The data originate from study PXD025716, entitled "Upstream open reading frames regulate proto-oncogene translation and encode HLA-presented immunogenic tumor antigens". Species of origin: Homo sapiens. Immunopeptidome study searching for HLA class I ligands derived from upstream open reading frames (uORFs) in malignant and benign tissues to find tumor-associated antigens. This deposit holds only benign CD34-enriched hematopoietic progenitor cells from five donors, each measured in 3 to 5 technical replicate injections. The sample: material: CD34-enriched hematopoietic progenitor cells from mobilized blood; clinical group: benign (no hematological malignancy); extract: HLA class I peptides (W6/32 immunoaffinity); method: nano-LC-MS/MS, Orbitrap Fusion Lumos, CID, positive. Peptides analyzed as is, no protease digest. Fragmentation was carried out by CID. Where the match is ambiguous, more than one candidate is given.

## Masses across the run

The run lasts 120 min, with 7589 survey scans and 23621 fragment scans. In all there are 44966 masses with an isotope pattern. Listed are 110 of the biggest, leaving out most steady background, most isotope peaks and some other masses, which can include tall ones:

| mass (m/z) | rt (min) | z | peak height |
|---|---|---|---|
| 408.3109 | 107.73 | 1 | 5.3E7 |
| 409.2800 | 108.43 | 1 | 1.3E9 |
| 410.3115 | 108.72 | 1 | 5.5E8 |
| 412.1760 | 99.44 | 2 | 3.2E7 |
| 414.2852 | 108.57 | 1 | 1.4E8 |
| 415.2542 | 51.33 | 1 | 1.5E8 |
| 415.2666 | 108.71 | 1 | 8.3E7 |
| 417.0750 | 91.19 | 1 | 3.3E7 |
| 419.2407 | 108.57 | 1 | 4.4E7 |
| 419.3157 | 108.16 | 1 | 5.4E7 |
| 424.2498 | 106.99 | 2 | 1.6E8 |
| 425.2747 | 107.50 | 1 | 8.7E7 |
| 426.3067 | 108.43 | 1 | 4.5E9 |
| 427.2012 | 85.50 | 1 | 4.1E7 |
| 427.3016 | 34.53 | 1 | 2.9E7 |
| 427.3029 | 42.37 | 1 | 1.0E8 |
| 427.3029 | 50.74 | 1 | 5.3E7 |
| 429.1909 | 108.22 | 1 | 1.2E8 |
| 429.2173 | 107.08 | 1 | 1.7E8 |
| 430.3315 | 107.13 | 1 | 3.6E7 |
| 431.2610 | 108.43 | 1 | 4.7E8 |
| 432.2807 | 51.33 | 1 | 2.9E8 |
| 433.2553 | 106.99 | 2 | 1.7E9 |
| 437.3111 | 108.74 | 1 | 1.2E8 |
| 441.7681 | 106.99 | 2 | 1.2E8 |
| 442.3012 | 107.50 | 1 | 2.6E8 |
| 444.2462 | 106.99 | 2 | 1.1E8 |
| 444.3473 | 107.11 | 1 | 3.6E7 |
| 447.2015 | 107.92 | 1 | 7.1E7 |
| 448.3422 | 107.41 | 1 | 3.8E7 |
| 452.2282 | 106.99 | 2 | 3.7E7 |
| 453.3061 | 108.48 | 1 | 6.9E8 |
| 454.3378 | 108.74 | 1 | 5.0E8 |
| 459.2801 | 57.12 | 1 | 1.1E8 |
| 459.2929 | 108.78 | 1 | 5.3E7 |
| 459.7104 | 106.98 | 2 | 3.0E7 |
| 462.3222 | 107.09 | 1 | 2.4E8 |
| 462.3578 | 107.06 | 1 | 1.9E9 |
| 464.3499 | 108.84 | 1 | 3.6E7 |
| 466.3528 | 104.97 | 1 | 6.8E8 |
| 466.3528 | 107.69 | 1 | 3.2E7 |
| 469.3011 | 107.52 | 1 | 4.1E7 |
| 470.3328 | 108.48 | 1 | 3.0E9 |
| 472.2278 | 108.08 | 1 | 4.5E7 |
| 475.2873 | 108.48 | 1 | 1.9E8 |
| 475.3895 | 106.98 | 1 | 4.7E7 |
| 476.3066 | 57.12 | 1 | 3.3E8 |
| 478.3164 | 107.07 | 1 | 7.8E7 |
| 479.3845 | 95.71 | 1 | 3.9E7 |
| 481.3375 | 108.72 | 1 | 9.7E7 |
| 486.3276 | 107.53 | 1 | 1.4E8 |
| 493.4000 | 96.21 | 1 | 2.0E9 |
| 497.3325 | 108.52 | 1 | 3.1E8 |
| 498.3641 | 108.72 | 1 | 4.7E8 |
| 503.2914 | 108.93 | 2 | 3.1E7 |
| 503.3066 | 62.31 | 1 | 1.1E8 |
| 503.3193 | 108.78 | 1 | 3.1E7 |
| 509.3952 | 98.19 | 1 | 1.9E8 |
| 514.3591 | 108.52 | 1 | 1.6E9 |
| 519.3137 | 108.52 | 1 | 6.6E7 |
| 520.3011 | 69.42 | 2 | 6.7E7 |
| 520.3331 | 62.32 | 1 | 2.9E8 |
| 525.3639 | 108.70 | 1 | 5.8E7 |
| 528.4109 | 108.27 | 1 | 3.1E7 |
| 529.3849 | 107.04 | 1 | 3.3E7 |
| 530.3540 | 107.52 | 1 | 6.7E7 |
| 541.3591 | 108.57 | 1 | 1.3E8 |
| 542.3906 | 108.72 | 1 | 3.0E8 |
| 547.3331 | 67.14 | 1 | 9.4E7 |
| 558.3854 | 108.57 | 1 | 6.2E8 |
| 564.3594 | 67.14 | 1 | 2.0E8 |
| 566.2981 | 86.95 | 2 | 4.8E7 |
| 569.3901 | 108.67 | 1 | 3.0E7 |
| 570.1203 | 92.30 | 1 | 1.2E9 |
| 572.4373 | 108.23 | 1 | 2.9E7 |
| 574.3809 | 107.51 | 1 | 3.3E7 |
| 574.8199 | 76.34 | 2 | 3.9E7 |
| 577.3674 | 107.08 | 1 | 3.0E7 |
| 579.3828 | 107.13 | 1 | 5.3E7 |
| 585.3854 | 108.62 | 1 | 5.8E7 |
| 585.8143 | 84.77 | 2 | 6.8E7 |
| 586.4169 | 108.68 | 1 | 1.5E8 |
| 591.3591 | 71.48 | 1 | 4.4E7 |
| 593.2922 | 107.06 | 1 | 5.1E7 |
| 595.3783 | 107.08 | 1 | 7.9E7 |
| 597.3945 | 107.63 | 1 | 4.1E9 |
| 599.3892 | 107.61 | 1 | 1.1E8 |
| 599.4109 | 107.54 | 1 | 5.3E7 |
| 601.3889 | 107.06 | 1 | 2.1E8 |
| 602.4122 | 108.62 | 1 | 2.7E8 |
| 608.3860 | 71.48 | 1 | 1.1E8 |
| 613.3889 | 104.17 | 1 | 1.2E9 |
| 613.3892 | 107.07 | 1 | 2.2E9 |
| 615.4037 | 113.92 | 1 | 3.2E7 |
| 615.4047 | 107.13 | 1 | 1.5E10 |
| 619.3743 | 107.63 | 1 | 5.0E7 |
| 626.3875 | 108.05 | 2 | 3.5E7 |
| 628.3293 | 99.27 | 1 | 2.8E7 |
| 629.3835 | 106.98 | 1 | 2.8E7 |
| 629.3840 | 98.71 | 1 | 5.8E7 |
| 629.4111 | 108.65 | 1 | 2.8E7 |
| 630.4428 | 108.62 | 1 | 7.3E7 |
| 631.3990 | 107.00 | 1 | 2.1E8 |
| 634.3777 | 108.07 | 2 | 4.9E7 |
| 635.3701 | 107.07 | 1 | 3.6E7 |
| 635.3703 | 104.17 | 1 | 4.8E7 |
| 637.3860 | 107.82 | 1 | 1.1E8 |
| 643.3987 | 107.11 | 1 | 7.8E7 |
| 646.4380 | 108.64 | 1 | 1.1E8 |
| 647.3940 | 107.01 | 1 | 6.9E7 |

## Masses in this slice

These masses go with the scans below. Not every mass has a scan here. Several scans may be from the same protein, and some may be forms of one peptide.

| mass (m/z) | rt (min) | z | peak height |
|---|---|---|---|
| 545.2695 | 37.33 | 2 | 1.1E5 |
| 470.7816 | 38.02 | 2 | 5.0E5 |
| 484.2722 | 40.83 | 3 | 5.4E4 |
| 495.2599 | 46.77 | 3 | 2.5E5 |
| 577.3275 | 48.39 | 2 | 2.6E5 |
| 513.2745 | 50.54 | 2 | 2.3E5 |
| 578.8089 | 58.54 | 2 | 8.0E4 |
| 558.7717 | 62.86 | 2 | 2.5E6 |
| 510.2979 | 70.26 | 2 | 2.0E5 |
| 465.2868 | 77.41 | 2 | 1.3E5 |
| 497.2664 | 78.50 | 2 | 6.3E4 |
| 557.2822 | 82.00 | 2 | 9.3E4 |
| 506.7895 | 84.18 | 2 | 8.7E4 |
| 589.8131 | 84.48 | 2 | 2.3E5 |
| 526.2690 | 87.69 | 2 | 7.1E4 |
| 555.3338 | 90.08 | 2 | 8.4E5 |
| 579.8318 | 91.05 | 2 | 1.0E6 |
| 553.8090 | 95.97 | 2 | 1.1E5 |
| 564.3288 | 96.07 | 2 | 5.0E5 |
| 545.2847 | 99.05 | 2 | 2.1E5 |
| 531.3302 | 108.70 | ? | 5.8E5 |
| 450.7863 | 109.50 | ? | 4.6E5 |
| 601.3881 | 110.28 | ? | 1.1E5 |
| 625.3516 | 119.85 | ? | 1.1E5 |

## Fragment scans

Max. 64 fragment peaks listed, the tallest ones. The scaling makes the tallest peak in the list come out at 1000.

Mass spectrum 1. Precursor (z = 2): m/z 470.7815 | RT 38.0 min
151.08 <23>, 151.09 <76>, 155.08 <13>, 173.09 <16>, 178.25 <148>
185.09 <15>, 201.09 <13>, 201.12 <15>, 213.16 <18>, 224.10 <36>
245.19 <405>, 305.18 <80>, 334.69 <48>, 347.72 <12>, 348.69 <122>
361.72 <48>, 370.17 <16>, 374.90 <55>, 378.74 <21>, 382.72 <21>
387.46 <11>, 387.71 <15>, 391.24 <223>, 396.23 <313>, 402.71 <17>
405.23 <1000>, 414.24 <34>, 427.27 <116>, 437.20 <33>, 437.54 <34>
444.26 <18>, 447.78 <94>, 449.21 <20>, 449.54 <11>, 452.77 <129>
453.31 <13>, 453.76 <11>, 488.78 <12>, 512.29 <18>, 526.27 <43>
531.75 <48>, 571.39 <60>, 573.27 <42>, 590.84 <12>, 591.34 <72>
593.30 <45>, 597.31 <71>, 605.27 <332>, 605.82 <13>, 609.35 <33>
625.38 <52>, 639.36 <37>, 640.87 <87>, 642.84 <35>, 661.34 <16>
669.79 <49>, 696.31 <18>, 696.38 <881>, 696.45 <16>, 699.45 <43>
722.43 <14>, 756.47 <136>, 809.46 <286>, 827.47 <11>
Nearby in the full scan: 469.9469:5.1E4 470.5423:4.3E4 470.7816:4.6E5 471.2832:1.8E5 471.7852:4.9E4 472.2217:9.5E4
Proposed sequence: SPGQRAVLL
Confidence in the match: firm, 99%
From: Sterol regulatory element-binding protein 2 (SREBF2, Q12772)
Annotated peaks: 155.08 [internal PG], 185.09 [b2], 213.16 [internal VL], 224.10 [b3-H2O], 245.19 [y2], 348.69 [b7++], 370.17 [b4], 378.74 [y7++], 396.23 [b8-H2O++], 405.23 [b8++], 427.27 [y8++], 526.27 [b5], 571.39 [y5], 597.31 [b6], 609.35 [internal PGQRAV], 696.38 [b7], 699.45 [y6], 756.47 [y7], 809.46 [b8]

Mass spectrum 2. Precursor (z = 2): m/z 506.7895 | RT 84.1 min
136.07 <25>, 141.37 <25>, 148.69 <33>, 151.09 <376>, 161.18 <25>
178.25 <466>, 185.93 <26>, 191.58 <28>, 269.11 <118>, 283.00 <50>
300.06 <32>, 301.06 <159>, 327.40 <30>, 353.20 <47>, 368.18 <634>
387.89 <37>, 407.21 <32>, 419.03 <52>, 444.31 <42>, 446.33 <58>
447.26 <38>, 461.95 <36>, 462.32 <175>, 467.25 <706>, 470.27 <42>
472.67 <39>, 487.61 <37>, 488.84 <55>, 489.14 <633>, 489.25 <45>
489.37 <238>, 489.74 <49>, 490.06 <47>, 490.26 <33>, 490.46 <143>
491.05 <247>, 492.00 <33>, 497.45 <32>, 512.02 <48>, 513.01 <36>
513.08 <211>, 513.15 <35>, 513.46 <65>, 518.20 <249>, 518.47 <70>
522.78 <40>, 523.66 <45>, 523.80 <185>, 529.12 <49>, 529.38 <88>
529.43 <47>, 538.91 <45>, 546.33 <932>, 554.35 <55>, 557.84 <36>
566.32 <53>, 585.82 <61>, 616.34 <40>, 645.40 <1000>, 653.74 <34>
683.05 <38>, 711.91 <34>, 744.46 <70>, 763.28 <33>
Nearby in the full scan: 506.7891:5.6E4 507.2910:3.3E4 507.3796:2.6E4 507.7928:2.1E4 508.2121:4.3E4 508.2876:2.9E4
Proposed sequence: VYALVVVSY
Confidence in the match: good, 90%
From: Oligosaccharyltransferase complex subunit OSTC (OSTC, Q9NRP0)
Annotated peaks: 269.11 [y2], 368.18 [y3], 447.26 [b4], 467.25 [y4], 546.33 [b5], 566.32 [y5], 645.40 [b6], 744.46 [b7]

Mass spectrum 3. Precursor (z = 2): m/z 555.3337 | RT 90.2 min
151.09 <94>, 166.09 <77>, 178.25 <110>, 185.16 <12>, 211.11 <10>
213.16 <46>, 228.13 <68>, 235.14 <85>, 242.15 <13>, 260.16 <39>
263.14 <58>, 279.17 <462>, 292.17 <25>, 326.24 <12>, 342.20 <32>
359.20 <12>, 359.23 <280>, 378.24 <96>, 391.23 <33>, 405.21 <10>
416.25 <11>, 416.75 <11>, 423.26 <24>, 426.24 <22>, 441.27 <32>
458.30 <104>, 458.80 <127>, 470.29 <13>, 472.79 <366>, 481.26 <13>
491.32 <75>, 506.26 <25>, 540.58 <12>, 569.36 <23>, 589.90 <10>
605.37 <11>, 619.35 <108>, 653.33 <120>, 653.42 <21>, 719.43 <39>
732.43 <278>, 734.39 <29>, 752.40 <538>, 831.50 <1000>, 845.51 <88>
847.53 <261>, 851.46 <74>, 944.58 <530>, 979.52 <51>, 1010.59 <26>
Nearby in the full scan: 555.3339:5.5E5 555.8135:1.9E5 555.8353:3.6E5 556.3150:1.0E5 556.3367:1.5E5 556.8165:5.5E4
Proposed sequence: VYKDLLVLF
Confidence in the match: firm, 99%
From: F-box only protein 42 (FBXO42, Q6P3S6)
Annotated peaks: 166.09 [y1], 185.16 [internal LV-CO], 213.16 [internal LV], 235.14 [a2], 263.14 [b2], 279.17 [y2], 292.17 [internal YK], 326.24 [internal LLV], 342.20 [internal DLL], 378.24 [y3], 391.23 [b3], 416.25 [b7++], 416.75 [b7++ 13C], 441.27 [internal DLLV], 470.29 [internal KDLL], 472.79 [b8++], 491.32 [y4], 506.26 [b4], 619.35 [b5], 719.43 [y6], 732.43 [b6], 831.50 [b7], 847.53 [y7], 944.58 [b8], 1010.59 [y8]

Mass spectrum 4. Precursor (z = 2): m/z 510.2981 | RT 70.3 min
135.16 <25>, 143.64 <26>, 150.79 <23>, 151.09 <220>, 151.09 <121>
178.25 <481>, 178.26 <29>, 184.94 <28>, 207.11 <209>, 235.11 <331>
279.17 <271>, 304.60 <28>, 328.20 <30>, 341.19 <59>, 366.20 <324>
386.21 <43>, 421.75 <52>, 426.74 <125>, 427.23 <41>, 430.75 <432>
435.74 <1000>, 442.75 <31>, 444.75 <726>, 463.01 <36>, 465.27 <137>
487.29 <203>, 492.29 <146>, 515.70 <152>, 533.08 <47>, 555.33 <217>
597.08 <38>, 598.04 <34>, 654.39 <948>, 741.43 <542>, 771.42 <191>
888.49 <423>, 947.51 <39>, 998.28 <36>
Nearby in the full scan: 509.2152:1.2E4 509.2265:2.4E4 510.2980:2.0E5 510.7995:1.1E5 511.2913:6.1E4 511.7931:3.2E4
Proposed sequence: SPRTIVSFL
Confidence in the match: firm, 99%
From: Serine/threonine-protein kinase 36 (STK36, Q9NRP7)
Annotated peaks: 207.11 [internal SF-CO], 235.11 [internal SF], 279.17 [y2], 341.19 [b3], 366.20 [y3], 435.74 [b8-H2O++], 444.75 [b8++], 465.27 [y4], 555.33 [b5], 654.39 [b6], 741.43 [b7], 888.49 [b8]

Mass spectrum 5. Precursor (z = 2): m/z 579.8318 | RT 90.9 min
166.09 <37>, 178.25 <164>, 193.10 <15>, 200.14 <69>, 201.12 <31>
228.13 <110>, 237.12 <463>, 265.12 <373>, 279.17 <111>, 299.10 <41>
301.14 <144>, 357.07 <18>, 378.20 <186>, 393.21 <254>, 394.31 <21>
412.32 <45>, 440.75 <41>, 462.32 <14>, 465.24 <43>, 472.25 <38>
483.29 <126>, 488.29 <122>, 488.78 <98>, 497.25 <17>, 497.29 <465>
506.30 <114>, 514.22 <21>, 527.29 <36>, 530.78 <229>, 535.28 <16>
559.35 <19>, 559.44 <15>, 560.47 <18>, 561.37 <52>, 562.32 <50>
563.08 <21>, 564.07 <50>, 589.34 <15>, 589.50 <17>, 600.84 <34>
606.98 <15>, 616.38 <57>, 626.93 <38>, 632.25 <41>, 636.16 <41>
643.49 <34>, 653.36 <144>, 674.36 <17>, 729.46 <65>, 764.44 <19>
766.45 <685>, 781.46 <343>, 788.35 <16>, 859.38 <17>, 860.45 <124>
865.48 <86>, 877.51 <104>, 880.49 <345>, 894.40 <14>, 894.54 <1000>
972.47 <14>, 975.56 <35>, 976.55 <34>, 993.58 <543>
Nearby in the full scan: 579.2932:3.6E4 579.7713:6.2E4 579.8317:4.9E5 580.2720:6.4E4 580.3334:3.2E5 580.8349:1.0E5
Proposed sequence: TYIKFINLF
Confidence in the match: firm, 99%
From: AP-2 complex subunit alpha-1 (AP2A1, O95782)
Annotated peaks: 166.09 [y1], 200.14 [internal IN-CO], 228.13 [internal IN], 237.12 [a2], 265.12 [b2], 279.17 [y2], 378.20 [b3], 393.21 [y3], 440.75 [b7++], 488.29 [b4-H2O], 488.78 [b8-NH3++], 497.29 [b8++], 506.30 [b4], 653.36 [b5], 764.44 [y6-NH3], 766.45 [b6], 781.46 [y6], 877.51 [y7-NH3], 880.49 [b7], 894.54 [y7], 975.56 [b8-H2O], 976.55 [b8-NH3], 993.58 [b8]

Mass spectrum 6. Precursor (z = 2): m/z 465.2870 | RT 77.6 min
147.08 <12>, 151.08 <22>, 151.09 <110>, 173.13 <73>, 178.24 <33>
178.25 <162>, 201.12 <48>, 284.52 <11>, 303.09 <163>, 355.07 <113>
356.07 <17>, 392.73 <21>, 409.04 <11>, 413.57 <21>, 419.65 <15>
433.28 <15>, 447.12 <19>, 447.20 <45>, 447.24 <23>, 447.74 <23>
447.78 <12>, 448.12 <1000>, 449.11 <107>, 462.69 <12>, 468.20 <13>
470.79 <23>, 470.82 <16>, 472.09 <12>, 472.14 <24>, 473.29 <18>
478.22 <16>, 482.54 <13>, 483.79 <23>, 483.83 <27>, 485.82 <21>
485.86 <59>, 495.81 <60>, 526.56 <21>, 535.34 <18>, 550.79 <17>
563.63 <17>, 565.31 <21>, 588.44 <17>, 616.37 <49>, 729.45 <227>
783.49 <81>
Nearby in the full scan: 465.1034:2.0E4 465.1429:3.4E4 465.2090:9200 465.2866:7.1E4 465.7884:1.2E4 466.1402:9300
Proposed sequence: none found

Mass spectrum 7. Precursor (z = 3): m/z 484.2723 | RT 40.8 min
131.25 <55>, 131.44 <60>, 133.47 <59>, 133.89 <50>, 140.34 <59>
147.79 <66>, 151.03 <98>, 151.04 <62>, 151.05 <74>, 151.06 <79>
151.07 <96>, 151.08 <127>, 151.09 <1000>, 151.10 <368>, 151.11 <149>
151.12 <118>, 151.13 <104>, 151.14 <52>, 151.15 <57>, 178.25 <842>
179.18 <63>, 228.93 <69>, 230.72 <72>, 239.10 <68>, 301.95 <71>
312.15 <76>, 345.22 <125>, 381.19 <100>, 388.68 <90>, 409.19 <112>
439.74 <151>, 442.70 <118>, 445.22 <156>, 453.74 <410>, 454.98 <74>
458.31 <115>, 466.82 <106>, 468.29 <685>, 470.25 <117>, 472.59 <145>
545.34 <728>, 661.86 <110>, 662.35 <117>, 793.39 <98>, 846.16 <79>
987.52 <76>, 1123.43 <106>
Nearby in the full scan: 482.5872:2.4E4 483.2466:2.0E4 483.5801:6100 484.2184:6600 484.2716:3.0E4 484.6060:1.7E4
Proposed sequence: KTRDEYLSLVAR
Confidence in the match: good, 90%
From: Mediator of RNA polymerase II transcription subunit 15 (MED15, Q96RN5)
Annotated peaks: 345.22 [y3], 388.68 [b6-NH3++], 445.22 [b7-NH3++], 453.74 [b7++], 458.31 [y4], 545.34 [y5], 661.86 [y11++], 662.35 [y11++ 13C], 793.39 [b6]

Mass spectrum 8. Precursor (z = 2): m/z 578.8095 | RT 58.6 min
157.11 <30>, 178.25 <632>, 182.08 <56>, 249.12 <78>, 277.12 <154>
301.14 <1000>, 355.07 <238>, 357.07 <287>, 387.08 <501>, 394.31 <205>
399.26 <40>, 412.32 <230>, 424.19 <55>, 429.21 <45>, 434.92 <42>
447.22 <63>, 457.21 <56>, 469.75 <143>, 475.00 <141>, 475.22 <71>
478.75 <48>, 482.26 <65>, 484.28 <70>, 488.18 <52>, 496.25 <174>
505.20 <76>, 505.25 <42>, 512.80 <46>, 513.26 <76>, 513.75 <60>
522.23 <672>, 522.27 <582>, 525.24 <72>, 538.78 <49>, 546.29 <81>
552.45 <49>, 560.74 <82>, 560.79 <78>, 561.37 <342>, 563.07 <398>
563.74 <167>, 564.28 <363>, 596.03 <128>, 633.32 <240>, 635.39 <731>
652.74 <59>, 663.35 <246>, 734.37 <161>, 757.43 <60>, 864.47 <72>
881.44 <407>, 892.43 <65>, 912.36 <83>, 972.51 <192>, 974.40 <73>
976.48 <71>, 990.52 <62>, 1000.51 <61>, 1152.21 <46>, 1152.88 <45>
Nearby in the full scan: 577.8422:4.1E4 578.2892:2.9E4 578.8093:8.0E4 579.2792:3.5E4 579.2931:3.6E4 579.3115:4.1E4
Proposed sequence: RYSDIFRSL
Confidence in the match: good, 95%
From: GEM-interacting protein (GMIP, Q9P107)
Annotated peaks: 469.75 [b7++], 505.20 [b4-NH3], 513.26 [b8++], 522.23 [b4], 635.39 [y5], 1000.51 [y8]

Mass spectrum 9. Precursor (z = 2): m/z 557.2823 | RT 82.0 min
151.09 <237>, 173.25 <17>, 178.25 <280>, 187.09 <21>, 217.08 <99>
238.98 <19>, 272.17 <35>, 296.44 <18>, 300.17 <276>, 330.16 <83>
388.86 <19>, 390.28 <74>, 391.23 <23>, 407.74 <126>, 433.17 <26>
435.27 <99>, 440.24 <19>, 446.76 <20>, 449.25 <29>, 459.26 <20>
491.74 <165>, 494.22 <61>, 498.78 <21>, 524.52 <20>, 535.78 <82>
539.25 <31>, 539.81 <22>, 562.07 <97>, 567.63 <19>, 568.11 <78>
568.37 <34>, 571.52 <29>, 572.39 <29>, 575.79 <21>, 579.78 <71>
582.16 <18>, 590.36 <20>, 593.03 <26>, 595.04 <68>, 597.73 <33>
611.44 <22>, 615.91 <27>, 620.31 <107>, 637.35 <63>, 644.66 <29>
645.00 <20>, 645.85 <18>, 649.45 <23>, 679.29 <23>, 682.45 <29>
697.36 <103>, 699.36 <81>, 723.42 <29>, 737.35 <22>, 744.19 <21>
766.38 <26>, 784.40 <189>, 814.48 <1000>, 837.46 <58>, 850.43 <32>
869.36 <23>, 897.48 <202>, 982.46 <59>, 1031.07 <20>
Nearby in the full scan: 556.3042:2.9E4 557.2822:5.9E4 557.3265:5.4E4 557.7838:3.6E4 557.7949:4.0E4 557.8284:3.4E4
Proposed sequence: SELSFDFRI
Confidence in the match: firm, 99%
From: Mitogen-activated protein kinase kinase kinase kinase 5 (MAP4K5, Q9Y4K4)
Annotated peaks: 217.08 [b2], 330.16 [b3], 435.27 [y3], 440.24 [y7-H2O++], 449.25 [y7++], 491.74 [b8++], 679.29 [b6], 697.36 [y5], 766.38 [y6-H2O], 784.40 [y6], 897.48 [y7], 982.46 [b8]

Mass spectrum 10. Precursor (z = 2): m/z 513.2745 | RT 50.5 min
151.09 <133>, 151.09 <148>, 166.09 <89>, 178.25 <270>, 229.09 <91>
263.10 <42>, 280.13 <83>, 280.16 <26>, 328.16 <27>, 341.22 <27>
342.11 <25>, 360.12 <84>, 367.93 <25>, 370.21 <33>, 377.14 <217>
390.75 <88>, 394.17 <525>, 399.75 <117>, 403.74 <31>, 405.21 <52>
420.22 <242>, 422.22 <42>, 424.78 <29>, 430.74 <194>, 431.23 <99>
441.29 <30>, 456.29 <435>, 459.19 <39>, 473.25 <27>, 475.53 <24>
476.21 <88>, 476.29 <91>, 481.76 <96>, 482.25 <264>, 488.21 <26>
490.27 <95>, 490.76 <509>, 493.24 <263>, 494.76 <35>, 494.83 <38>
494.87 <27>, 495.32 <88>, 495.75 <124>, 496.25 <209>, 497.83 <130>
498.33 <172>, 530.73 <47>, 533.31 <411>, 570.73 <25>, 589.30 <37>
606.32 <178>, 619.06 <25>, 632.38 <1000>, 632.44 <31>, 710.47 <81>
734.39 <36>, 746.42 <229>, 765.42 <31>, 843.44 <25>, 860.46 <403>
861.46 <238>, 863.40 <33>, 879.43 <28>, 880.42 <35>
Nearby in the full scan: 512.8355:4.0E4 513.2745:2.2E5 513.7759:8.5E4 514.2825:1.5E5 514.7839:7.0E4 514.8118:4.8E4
Proposed sequence: KYGALVNNF
Confidence in the match: firm, 99%
From: 5-cytosine rRNA methyltransferase NSUN4 (NSUN4, Q96CB9)
Annotated peaks: 166.09 [y1], 229.09 [internal NN], 263.10 [y2-NH3], 280.13 [y2], 328.16 [internal VNN], 341.22 [internal GALV], 377.14 [y3-NH3], 394.17 [y3], 405.21 [internal YGAL], 420.22 [b4], 422.22 [b8-NH3++], 430.74 [b8++], 476.21 [y4-NH3], 493.24 [y4], 533.31 [b5], 589.30 [y5-NH3], 606.32 [y5], 632.38 [b6], 734.39 [y7], 746.42 [b7], 843.44 [b8-NH3], 860.46 [b8], 880.42 [y8-NH3]

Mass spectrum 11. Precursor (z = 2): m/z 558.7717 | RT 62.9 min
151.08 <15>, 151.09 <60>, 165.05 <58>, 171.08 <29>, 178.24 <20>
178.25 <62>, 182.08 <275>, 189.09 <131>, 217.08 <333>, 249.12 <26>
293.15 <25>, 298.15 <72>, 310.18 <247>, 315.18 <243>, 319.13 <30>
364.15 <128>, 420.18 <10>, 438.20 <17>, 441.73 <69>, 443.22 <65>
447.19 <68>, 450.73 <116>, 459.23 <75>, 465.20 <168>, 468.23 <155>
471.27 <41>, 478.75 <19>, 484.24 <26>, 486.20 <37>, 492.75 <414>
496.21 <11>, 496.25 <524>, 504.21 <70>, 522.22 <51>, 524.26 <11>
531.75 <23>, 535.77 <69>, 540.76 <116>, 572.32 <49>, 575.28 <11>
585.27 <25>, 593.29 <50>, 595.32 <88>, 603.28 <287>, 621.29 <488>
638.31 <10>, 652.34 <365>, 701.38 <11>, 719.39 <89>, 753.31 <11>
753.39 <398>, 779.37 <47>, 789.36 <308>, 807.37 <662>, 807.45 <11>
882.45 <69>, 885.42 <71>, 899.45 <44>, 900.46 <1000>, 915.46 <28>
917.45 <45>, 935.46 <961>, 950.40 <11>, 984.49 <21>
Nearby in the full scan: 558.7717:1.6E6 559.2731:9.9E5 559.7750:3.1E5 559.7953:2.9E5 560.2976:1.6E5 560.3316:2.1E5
Proposed sequence: SEFTGVWKY
Confidence in the match: firm, 99%
From: Programmed cell death protein 6 (PDCD6, O75340)
Annotated peaks: 182.08 [y1], 189.09 [a2], 217.08 [b2], 249.12 [internal FT], 293.15 [y2-NH3], 310.18 [y2], 315.18 [internal WK], 364.15 [b3], 441.73 [y7-H2O++], 447.19 [b4-H2O], 450.73 [y7++], 459.23 [b8-H2O++], 465.20 [b4], 468.23 [b8++], 471.27 [internal GVWK], 496.25 [y3], 504.21 [b5-H2O], 522.22 [b5], 593.29 [a6], 595.32 [y4], 603.28 [b6-H2O], 621.29 [b6], 652.34 [y5], 753.39 [y6], 779.37 [a7], 789.36 [b7-H2O], 807.37 [b7], 882.45 [y7-H2O], 900.46 [y7], 917.45 [b8-H2O], 935.46 [b8]

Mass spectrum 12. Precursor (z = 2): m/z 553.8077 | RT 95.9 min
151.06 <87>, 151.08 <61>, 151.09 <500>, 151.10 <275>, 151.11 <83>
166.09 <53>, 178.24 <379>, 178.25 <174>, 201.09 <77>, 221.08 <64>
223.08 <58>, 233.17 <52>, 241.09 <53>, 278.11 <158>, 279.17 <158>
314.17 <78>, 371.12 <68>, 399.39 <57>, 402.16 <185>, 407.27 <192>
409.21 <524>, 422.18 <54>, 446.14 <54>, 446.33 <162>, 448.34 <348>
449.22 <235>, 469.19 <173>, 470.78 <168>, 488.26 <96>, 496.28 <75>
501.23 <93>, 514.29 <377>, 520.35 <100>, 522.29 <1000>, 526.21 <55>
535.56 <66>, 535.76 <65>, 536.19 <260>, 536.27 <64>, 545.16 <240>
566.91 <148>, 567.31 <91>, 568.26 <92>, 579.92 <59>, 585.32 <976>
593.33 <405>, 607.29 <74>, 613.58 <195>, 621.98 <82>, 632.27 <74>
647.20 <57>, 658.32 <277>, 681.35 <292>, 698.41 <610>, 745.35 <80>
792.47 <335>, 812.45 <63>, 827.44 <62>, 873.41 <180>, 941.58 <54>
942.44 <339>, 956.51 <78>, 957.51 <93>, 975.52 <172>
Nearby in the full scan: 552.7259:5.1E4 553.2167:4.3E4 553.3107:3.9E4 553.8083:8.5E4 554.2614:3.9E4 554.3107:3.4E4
Proposed sequence: AEISLALNYL
Confidence in the match: firm, 99%
From: Protein kinase C iota type (PRKCI, P41743)
Annotated peaks: 201.09 [b2], 314.17 [b3], 409.21 [y3], 496.28 [b5-H2O], 514.29 [b5], 522.29 [y4], 567.31 [b6-H2O], 585.32 [b6], 593.33 [y5], 698.41 [b7], 812.45 [b8], 975.52 [b9]

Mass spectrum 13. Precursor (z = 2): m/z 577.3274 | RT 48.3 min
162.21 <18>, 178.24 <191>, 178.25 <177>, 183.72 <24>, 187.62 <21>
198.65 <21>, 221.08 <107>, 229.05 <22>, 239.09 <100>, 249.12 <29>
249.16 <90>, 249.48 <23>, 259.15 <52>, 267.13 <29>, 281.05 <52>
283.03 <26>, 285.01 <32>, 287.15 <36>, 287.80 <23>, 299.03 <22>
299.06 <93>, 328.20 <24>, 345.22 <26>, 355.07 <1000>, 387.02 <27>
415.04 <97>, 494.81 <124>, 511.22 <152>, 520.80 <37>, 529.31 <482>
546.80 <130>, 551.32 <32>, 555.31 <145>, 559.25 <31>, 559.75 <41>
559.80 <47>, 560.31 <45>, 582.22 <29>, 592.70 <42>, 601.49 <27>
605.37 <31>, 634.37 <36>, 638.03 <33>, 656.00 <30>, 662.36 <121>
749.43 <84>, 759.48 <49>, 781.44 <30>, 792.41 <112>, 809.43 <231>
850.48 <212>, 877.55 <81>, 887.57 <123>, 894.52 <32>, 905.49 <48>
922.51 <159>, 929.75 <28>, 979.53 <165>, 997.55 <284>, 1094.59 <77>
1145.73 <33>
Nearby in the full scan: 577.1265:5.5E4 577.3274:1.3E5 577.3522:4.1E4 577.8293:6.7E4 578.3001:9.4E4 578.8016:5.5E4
Proposed sequence: RFTGSIFIGR
Confidence in the match: firm, 99%
From: 5'-3' exoribonuclease 1 (XRN1, Q8IZH2)
Annotated peaks: 287.15 [b2-NH3], 328.20 [y3-NH3], 345.22 [y3], 605.37 [y5], 634.37 [a6], 662.36 [b6], 749.43 [y7], 781.44 [a7], 792.41 [b7-NH3], 809.43 [b7], 850.48 [y8], 894.52 [a8], 905.49 [b8-NH3], 922.51 [b8], 979.53 [b9], 997.55 [y9]

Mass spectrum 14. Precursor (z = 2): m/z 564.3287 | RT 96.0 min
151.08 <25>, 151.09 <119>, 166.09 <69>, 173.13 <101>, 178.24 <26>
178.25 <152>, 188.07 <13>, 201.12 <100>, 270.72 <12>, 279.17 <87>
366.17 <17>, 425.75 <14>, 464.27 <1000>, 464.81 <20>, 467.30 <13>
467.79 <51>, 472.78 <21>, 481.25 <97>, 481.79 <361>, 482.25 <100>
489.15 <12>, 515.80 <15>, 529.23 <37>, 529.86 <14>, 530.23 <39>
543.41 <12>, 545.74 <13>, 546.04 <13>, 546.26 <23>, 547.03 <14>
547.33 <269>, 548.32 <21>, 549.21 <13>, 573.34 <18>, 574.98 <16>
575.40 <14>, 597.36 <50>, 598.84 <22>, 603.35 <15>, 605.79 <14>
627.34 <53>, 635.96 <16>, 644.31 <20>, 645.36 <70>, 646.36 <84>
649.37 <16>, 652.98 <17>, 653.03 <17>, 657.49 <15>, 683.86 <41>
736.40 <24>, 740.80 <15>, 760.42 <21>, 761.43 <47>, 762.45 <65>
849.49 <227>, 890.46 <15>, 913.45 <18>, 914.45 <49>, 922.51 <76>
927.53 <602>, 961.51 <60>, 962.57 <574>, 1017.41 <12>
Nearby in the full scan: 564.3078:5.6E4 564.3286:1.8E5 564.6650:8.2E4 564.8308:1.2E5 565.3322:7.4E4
Proposed sequence: SLPKFYLLF
Confidence in the match: firm, 98%
From: Neurofibromin (NF1, P21359)
Annotated peaks: 166.09 [y1], 173.13 [a2], 201.12 [b2], 279.17 [y2], 464.27 [y7++], 472.78 [b8-H2O++], 481.79 [b8++], 573.34 [b5], 649.37 [internal PKFYL], 736.40 [b6], 762.45 [internal PKFYLL], 849.49 [b7], 927.53 [y7], 962.57 [b8]

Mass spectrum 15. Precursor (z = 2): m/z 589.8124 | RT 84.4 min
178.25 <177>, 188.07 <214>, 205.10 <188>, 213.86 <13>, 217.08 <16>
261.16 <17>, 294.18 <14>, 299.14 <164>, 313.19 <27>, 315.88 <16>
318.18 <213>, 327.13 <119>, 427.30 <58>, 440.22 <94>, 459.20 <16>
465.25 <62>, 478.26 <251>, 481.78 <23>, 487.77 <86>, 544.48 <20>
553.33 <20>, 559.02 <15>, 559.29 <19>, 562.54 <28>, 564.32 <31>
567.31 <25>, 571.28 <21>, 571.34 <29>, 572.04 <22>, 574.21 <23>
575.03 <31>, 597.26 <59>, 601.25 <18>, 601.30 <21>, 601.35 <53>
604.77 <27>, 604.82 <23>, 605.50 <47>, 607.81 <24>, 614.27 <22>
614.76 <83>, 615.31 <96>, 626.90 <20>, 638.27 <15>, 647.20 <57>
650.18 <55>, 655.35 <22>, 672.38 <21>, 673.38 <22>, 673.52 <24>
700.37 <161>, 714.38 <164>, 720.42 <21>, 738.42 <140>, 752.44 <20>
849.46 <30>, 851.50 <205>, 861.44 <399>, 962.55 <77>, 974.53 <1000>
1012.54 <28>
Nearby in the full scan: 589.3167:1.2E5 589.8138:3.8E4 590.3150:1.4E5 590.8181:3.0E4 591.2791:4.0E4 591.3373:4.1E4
Proposed sequence: SELERVFLW
Confidence in the match: firm, 99%
From: Protein phosphatase EYA3 (EYA3, Q99504)
Annotated peaks: 205.10 [y1], 217.08 [b2], 261.16 [internal FL], 318.18 [y2], 459.20 [b4], 465.25 [y3], 481.78 [y7++], 487.77 [b8++], 564.32 [y4], 615.31 [b5], 714.38 [b6], 720.42 [y5], 849.46 [y6], 861.44 [b7], 962.55 [y7], 974.53 [b8]
Likely co-fragmented peptide: YYIFIPSKF (2+), giving 294.18 [y2], 327.13 [b2], 440.22 [b3], 478.26 [y4], 700.37 [b5], 738.42 [y6], 851.50 [y7], 1012.54 [b8]

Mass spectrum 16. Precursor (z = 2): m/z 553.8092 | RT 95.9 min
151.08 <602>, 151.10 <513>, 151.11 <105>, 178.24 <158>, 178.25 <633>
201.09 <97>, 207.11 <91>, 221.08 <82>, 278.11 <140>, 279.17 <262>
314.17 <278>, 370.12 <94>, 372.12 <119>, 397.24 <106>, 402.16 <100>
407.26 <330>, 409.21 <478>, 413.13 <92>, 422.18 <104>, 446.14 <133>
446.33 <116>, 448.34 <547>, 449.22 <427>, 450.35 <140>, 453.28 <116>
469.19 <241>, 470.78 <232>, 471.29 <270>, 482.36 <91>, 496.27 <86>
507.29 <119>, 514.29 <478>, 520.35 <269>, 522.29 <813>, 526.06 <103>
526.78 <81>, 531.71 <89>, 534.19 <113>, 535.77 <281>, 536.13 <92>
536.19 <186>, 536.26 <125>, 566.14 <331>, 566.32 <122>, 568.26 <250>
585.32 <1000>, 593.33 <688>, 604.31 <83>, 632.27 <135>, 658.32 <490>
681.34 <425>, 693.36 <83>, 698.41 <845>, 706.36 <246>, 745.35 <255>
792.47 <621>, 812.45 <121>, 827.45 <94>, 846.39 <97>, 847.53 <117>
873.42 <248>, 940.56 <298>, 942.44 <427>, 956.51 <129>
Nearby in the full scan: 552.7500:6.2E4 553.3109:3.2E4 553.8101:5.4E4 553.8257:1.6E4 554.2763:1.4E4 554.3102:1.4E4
The same precursor as scan 12 and at about the same time. The peaks in common include scan 12's b3, b5, b6, b7, b8, y3, y4 and y5.
Proposed sequence: AEISLALNYL
Confidence in the match: firm, 99%
From: Protein kinase C iota type (PRKCI, P41743)
Annotated peaks: 201.09 [b2], 314.17 [b3], 409.21 [y3], 496.27 [b5-H2O], 514.29 [b5], 522.29 [y4], 585.32 [b6], 593.33 [y5], 698.41 [b7], 812.45 [b8]
Likely co-fragmented peptide: EELDVLKFL (2+), giving 279.17 [y2], 407.26 [y3], 520.35 [y4], 827.45 [b7], 847.53 [y7]

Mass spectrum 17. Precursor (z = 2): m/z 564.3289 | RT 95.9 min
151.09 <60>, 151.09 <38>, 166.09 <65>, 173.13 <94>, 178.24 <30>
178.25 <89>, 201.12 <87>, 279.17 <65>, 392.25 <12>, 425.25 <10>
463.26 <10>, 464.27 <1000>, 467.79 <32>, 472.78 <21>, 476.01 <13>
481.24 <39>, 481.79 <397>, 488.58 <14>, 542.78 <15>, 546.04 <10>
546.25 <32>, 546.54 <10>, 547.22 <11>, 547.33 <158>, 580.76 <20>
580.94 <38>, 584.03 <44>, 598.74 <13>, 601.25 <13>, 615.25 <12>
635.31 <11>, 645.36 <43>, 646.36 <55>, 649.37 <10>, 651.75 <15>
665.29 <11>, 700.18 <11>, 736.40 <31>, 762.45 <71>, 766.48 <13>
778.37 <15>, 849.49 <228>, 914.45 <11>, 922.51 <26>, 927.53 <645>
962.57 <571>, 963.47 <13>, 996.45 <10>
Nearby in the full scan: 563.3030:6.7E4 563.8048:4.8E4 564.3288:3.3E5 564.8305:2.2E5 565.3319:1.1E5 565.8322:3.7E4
Same precursor as scan 14 and at about the same time. Shared peaks include that scan's b6, b7, b8, b8++, y1, y2, y7 and y7++.
Proposed sequence: SLPKFYLLF
Confidence in the match: firm, 98%
From: Neurofibromin (NF1, P21359)
Annotated peaks: 166.09 [y1], 173.13 [a2], 201.12 [b2], 279.17 [y2], 392.25 [y3], 425.25 [b7++], 464.27 [y7++], 472.78 [b8-H2O++], 481.79 [b8++], 649.37 [internal PKFYL], 736.40 [b6], 762.45 [internal PKFYLL], 849.49 [b7], 927.53 [y7], 962.57 [b8]
Likely co-fragmented peptide: VYTDWIM[Oxidation]AL (2+), giving 463.26 [y4], 665.29 [b5], 778.37 [b6], 996.45 [b8]

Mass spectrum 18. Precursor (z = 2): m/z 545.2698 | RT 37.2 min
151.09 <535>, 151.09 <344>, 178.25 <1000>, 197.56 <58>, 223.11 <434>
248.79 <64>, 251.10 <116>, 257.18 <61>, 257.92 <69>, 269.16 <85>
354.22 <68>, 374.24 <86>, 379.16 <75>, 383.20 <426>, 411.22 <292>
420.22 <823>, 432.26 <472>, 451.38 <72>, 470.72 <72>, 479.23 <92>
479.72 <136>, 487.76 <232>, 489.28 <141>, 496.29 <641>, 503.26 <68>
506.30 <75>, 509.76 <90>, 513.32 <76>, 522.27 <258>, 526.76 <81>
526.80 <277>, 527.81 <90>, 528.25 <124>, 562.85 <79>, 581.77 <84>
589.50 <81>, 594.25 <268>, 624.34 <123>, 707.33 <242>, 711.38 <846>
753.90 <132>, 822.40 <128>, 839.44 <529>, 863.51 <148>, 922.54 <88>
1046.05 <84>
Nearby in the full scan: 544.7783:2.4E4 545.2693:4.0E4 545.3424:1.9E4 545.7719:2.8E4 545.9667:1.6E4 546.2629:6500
Proposed sequence: SYQSQINHI
Confidence in the match: firm, 99%
From: ATP-dependent RNA helicase DDX50 (DDX50, Q9BQ39)
Annotated peaks: 223.11 [a2], 251.10 [b2], 269.16 [y2], 379.16 [b3], 383.20 [y3], 411.22 [y7-H2O++], 420.22 [y7++], 470.72 [b8-H2O++], 479.72 [b8++], 496.29 [y4], 594.25 [b5], 624.34 [y5], 707.33 [b6], 711.38 [y6], 822.40 [y7-NH3], 839.44 [y7]

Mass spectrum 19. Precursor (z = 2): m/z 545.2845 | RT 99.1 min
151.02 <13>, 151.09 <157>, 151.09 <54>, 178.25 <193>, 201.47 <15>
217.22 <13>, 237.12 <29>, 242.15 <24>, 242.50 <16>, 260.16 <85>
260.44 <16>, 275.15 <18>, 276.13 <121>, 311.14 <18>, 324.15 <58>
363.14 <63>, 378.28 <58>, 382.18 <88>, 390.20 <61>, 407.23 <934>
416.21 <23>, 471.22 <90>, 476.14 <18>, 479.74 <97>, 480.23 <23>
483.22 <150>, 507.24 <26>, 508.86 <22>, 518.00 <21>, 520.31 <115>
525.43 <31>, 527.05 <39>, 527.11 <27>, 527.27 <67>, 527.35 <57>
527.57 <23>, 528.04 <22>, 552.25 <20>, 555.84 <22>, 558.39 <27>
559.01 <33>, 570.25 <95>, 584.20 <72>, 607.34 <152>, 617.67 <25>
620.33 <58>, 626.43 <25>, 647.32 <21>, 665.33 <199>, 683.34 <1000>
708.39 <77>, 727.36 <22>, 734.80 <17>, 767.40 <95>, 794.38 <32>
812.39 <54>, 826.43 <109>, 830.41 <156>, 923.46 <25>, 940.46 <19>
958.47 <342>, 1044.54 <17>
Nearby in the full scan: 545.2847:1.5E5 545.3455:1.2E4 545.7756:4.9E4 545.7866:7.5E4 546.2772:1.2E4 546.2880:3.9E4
Proposed sequence: FYATSIFQL
Confidence in the match: firm, 99%
From: Serine/threonine-protein kinase 36 (STK36, Q9NRP7)
Annotated peaks: 242.15 [y2-H2O], 260.16 [y2], 276.13 [internal FQ], 311.14 [b2], 382.18 [b3], 390.20 [y3-NH3], 407.23 [y3], 483.22 [b4], 520.31 [y4], 552.25 [b5-H2O], 570.25 [b5], 607.34 [y5], 665.33 [b6-H2O], 683.34 [b6], 708.39 [y6], 812.39 [b7-H2O], 830.41 [b7], 940.46 [b8-H2O], 958.47 [b8]

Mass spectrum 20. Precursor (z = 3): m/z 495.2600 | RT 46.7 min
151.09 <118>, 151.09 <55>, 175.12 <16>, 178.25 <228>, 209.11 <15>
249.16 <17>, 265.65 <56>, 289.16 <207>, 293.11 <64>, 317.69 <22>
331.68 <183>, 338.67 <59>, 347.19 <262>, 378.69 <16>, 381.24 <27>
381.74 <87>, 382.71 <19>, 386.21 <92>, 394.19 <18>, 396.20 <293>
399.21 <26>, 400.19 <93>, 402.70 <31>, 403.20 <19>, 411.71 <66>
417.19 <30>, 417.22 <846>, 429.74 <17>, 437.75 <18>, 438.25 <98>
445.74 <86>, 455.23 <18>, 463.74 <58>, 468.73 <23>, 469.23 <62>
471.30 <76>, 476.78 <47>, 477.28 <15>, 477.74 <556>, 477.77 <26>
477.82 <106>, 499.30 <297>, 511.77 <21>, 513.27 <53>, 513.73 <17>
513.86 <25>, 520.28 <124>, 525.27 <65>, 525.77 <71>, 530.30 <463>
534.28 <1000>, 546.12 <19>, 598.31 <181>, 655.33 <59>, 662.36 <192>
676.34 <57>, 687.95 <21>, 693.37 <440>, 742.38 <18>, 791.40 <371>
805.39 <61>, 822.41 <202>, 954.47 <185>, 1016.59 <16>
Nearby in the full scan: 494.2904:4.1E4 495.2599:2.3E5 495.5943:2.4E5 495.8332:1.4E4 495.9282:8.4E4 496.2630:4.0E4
Proposed sequence: RTQLYEYLQNR
Confidence in the match: firm, 99%
From: Nucleolar protein 58 (NOP58, Q9Y2X3)
Annotated peaks: 175.12 [y1], 209.11 [y3++], 265.65 [y4++], 289.16 [y2], 293.11 [internal YE], 331.68 [b5++], 338.67 [y5-NH3++], 347.19 [y5++], 386.21 [b3], 396.20 [b6++], 399.21 [y3-H2O], 400.19 [y3-NH3], 402.70 [y6-H2O++], 403.20 [y6-NH3++], 411.71 [y6++], 417.22 [y3], 468.73 [b7-H2O++], 469.23 [b7-NH3++], 471.30 [a4], 477.74 [b7++], 499.30 [b4], 513.27 [y4-NH3], 525.27 [b8-H2O++], 525.77 [b8-NH3++], 530.30 [y4], 534.28 [b8++], 598.31 [b9++], 655.33 [b10++], 662.36 [b5], 676.34 [y5-NH3], 693.37 [y5], 742.38 [precursor++], 791.40 [b6], 805.39 [y6-NH3], 822.41 [y6], 954.47 [b7]

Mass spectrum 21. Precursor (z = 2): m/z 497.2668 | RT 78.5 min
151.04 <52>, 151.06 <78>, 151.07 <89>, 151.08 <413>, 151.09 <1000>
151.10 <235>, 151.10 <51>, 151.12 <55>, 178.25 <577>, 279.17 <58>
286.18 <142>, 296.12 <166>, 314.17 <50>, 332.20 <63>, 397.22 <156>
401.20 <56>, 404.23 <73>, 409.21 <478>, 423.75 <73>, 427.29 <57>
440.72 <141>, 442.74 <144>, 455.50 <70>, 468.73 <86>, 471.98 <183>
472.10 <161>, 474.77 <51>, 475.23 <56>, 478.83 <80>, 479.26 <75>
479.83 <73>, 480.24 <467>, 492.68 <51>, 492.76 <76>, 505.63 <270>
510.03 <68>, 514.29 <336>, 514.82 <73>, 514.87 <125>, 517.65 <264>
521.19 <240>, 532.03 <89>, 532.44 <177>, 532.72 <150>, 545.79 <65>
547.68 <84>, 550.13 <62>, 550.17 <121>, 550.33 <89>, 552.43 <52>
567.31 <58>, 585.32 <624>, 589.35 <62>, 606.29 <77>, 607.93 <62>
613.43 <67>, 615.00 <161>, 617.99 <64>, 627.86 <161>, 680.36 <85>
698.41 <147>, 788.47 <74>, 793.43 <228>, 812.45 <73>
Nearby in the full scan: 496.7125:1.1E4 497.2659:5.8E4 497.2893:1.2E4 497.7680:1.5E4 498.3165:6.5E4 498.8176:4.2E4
Compared with scan 12, the neutral mass is about 113.08 Da lighter. The peaks in common include that scan's b3, b5, b6, b7 and b8. Moved by the same mass: scan 12's y3 to 296.12 (y2 here), y4 to 409.21 (y3 here), y5 to 480.24 (y4 here).
Proposed sequence: AEISLALNY
Confidence in the match: firm, 99%
From: Protein kinase C iota type (PRKCI, P41743)
Annotated peaks: 286.18 [a3], 296.12 [y2], 314.17 [b3], 401.20 [b4], 409.21 [y3], 480.24 [y4], 514.29 [b5], 567.31 [b6-H2O], 585.32 [b6], 680.36 [y6], 698.41 [b7], 812.45 [b8]

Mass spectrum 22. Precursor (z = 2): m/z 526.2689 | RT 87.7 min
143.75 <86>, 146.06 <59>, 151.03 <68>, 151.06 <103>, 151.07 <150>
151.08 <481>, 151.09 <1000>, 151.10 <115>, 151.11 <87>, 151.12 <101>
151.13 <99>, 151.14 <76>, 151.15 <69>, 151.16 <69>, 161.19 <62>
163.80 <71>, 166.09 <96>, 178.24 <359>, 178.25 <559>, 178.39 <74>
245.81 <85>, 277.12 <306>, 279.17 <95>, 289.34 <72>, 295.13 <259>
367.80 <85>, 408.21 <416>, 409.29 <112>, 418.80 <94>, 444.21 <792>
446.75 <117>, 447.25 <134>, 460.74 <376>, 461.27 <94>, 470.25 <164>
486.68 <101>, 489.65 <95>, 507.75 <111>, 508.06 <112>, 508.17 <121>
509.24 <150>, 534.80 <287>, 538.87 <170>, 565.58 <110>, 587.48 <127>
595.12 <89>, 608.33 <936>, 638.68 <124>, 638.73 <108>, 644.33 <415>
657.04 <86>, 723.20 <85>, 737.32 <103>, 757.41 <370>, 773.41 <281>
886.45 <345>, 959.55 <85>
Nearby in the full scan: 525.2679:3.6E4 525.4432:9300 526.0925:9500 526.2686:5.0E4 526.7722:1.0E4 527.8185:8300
Proposed sequence: SENISLIEF
Confidence in the match: firm, 99%
From: DNA primase large subunit (PRIM2, P49643)
Annotated peaks: 166.09 [y1], 277.12 [y2-H2O], 295.13 [y2], 408.21 [y3], 444.21 [b4], 608.33 [y5], 644.33 [b6], 757.41 [b7], 886.45 [b8]

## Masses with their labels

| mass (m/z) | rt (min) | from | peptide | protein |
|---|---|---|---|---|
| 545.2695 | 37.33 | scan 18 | SYQSQINHI | DDX50 |
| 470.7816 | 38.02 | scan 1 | SPGQRAVLL | SREBF2 |
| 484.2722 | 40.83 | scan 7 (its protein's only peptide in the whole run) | KTRDEYLSLVAR | MED15 (rests on one peptide) |
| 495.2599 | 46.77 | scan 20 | RTQLYEYLQNR | NOP58 |
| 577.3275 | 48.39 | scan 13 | RFTGSIFIGR | XRN1 |
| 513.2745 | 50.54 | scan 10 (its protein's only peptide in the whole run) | KYGALVNNF | NSUN4 (rests on one peptide) |
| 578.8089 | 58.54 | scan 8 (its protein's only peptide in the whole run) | RYSDIFRSL | GMIP (rests on one peptide) |
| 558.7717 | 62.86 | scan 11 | SEFTGVWKY | PDCD6 |
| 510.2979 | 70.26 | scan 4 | SPRTIVSFL | STK36 |
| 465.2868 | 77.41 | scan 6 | unlabelled | - |
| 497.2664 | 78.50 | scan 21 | AEISLALNY | PRKCI |
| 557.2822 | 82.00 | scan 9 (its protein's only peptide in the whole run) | SELSFDFRI | MAP4K5 (rests on one peptide) |
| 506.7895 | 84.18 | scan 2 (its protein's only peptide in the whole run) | VYALVVVSY | OSTC (rests on one peptide) |
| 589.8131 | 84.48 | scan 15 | SELERVFLW | EYA3 |
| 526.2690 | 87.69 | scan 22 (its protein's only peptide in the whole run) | SENISLIEF | PRIM2 (rests on one peptide) |
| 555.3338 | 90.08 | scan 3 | VYKDLLVLF | FBXO42 |
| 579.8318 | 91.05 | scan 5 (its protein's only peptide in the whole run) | TYIKFINLF | AP2A1 (rests on one peptide) |
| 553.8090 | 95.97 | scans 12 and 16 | AEISLALNYL | PRKCI |
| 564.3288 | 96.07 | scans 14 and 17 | SLPKFYLLF | NF1 |
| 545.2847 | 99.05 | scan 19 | FYATSIFQL | STK36 |
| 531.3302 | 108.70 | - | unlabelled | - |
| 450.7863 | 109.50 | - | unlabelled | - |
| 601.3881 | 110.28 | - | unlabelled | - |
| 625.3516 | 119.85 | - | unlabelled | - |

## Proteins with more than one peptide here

- Scans 4 and 19: 2 peptides of Serine/threonine-protein kinase 36 (STK36, Q9NRP7). These scans cover residues 200-208 and 1058-1066 of its 1315 residues.
- Scans 12, 16 and 21: 2 peptides of Protein kinase C iota type (PRKCI, P41743). These scans cover residues 360-369 of its 596 residues.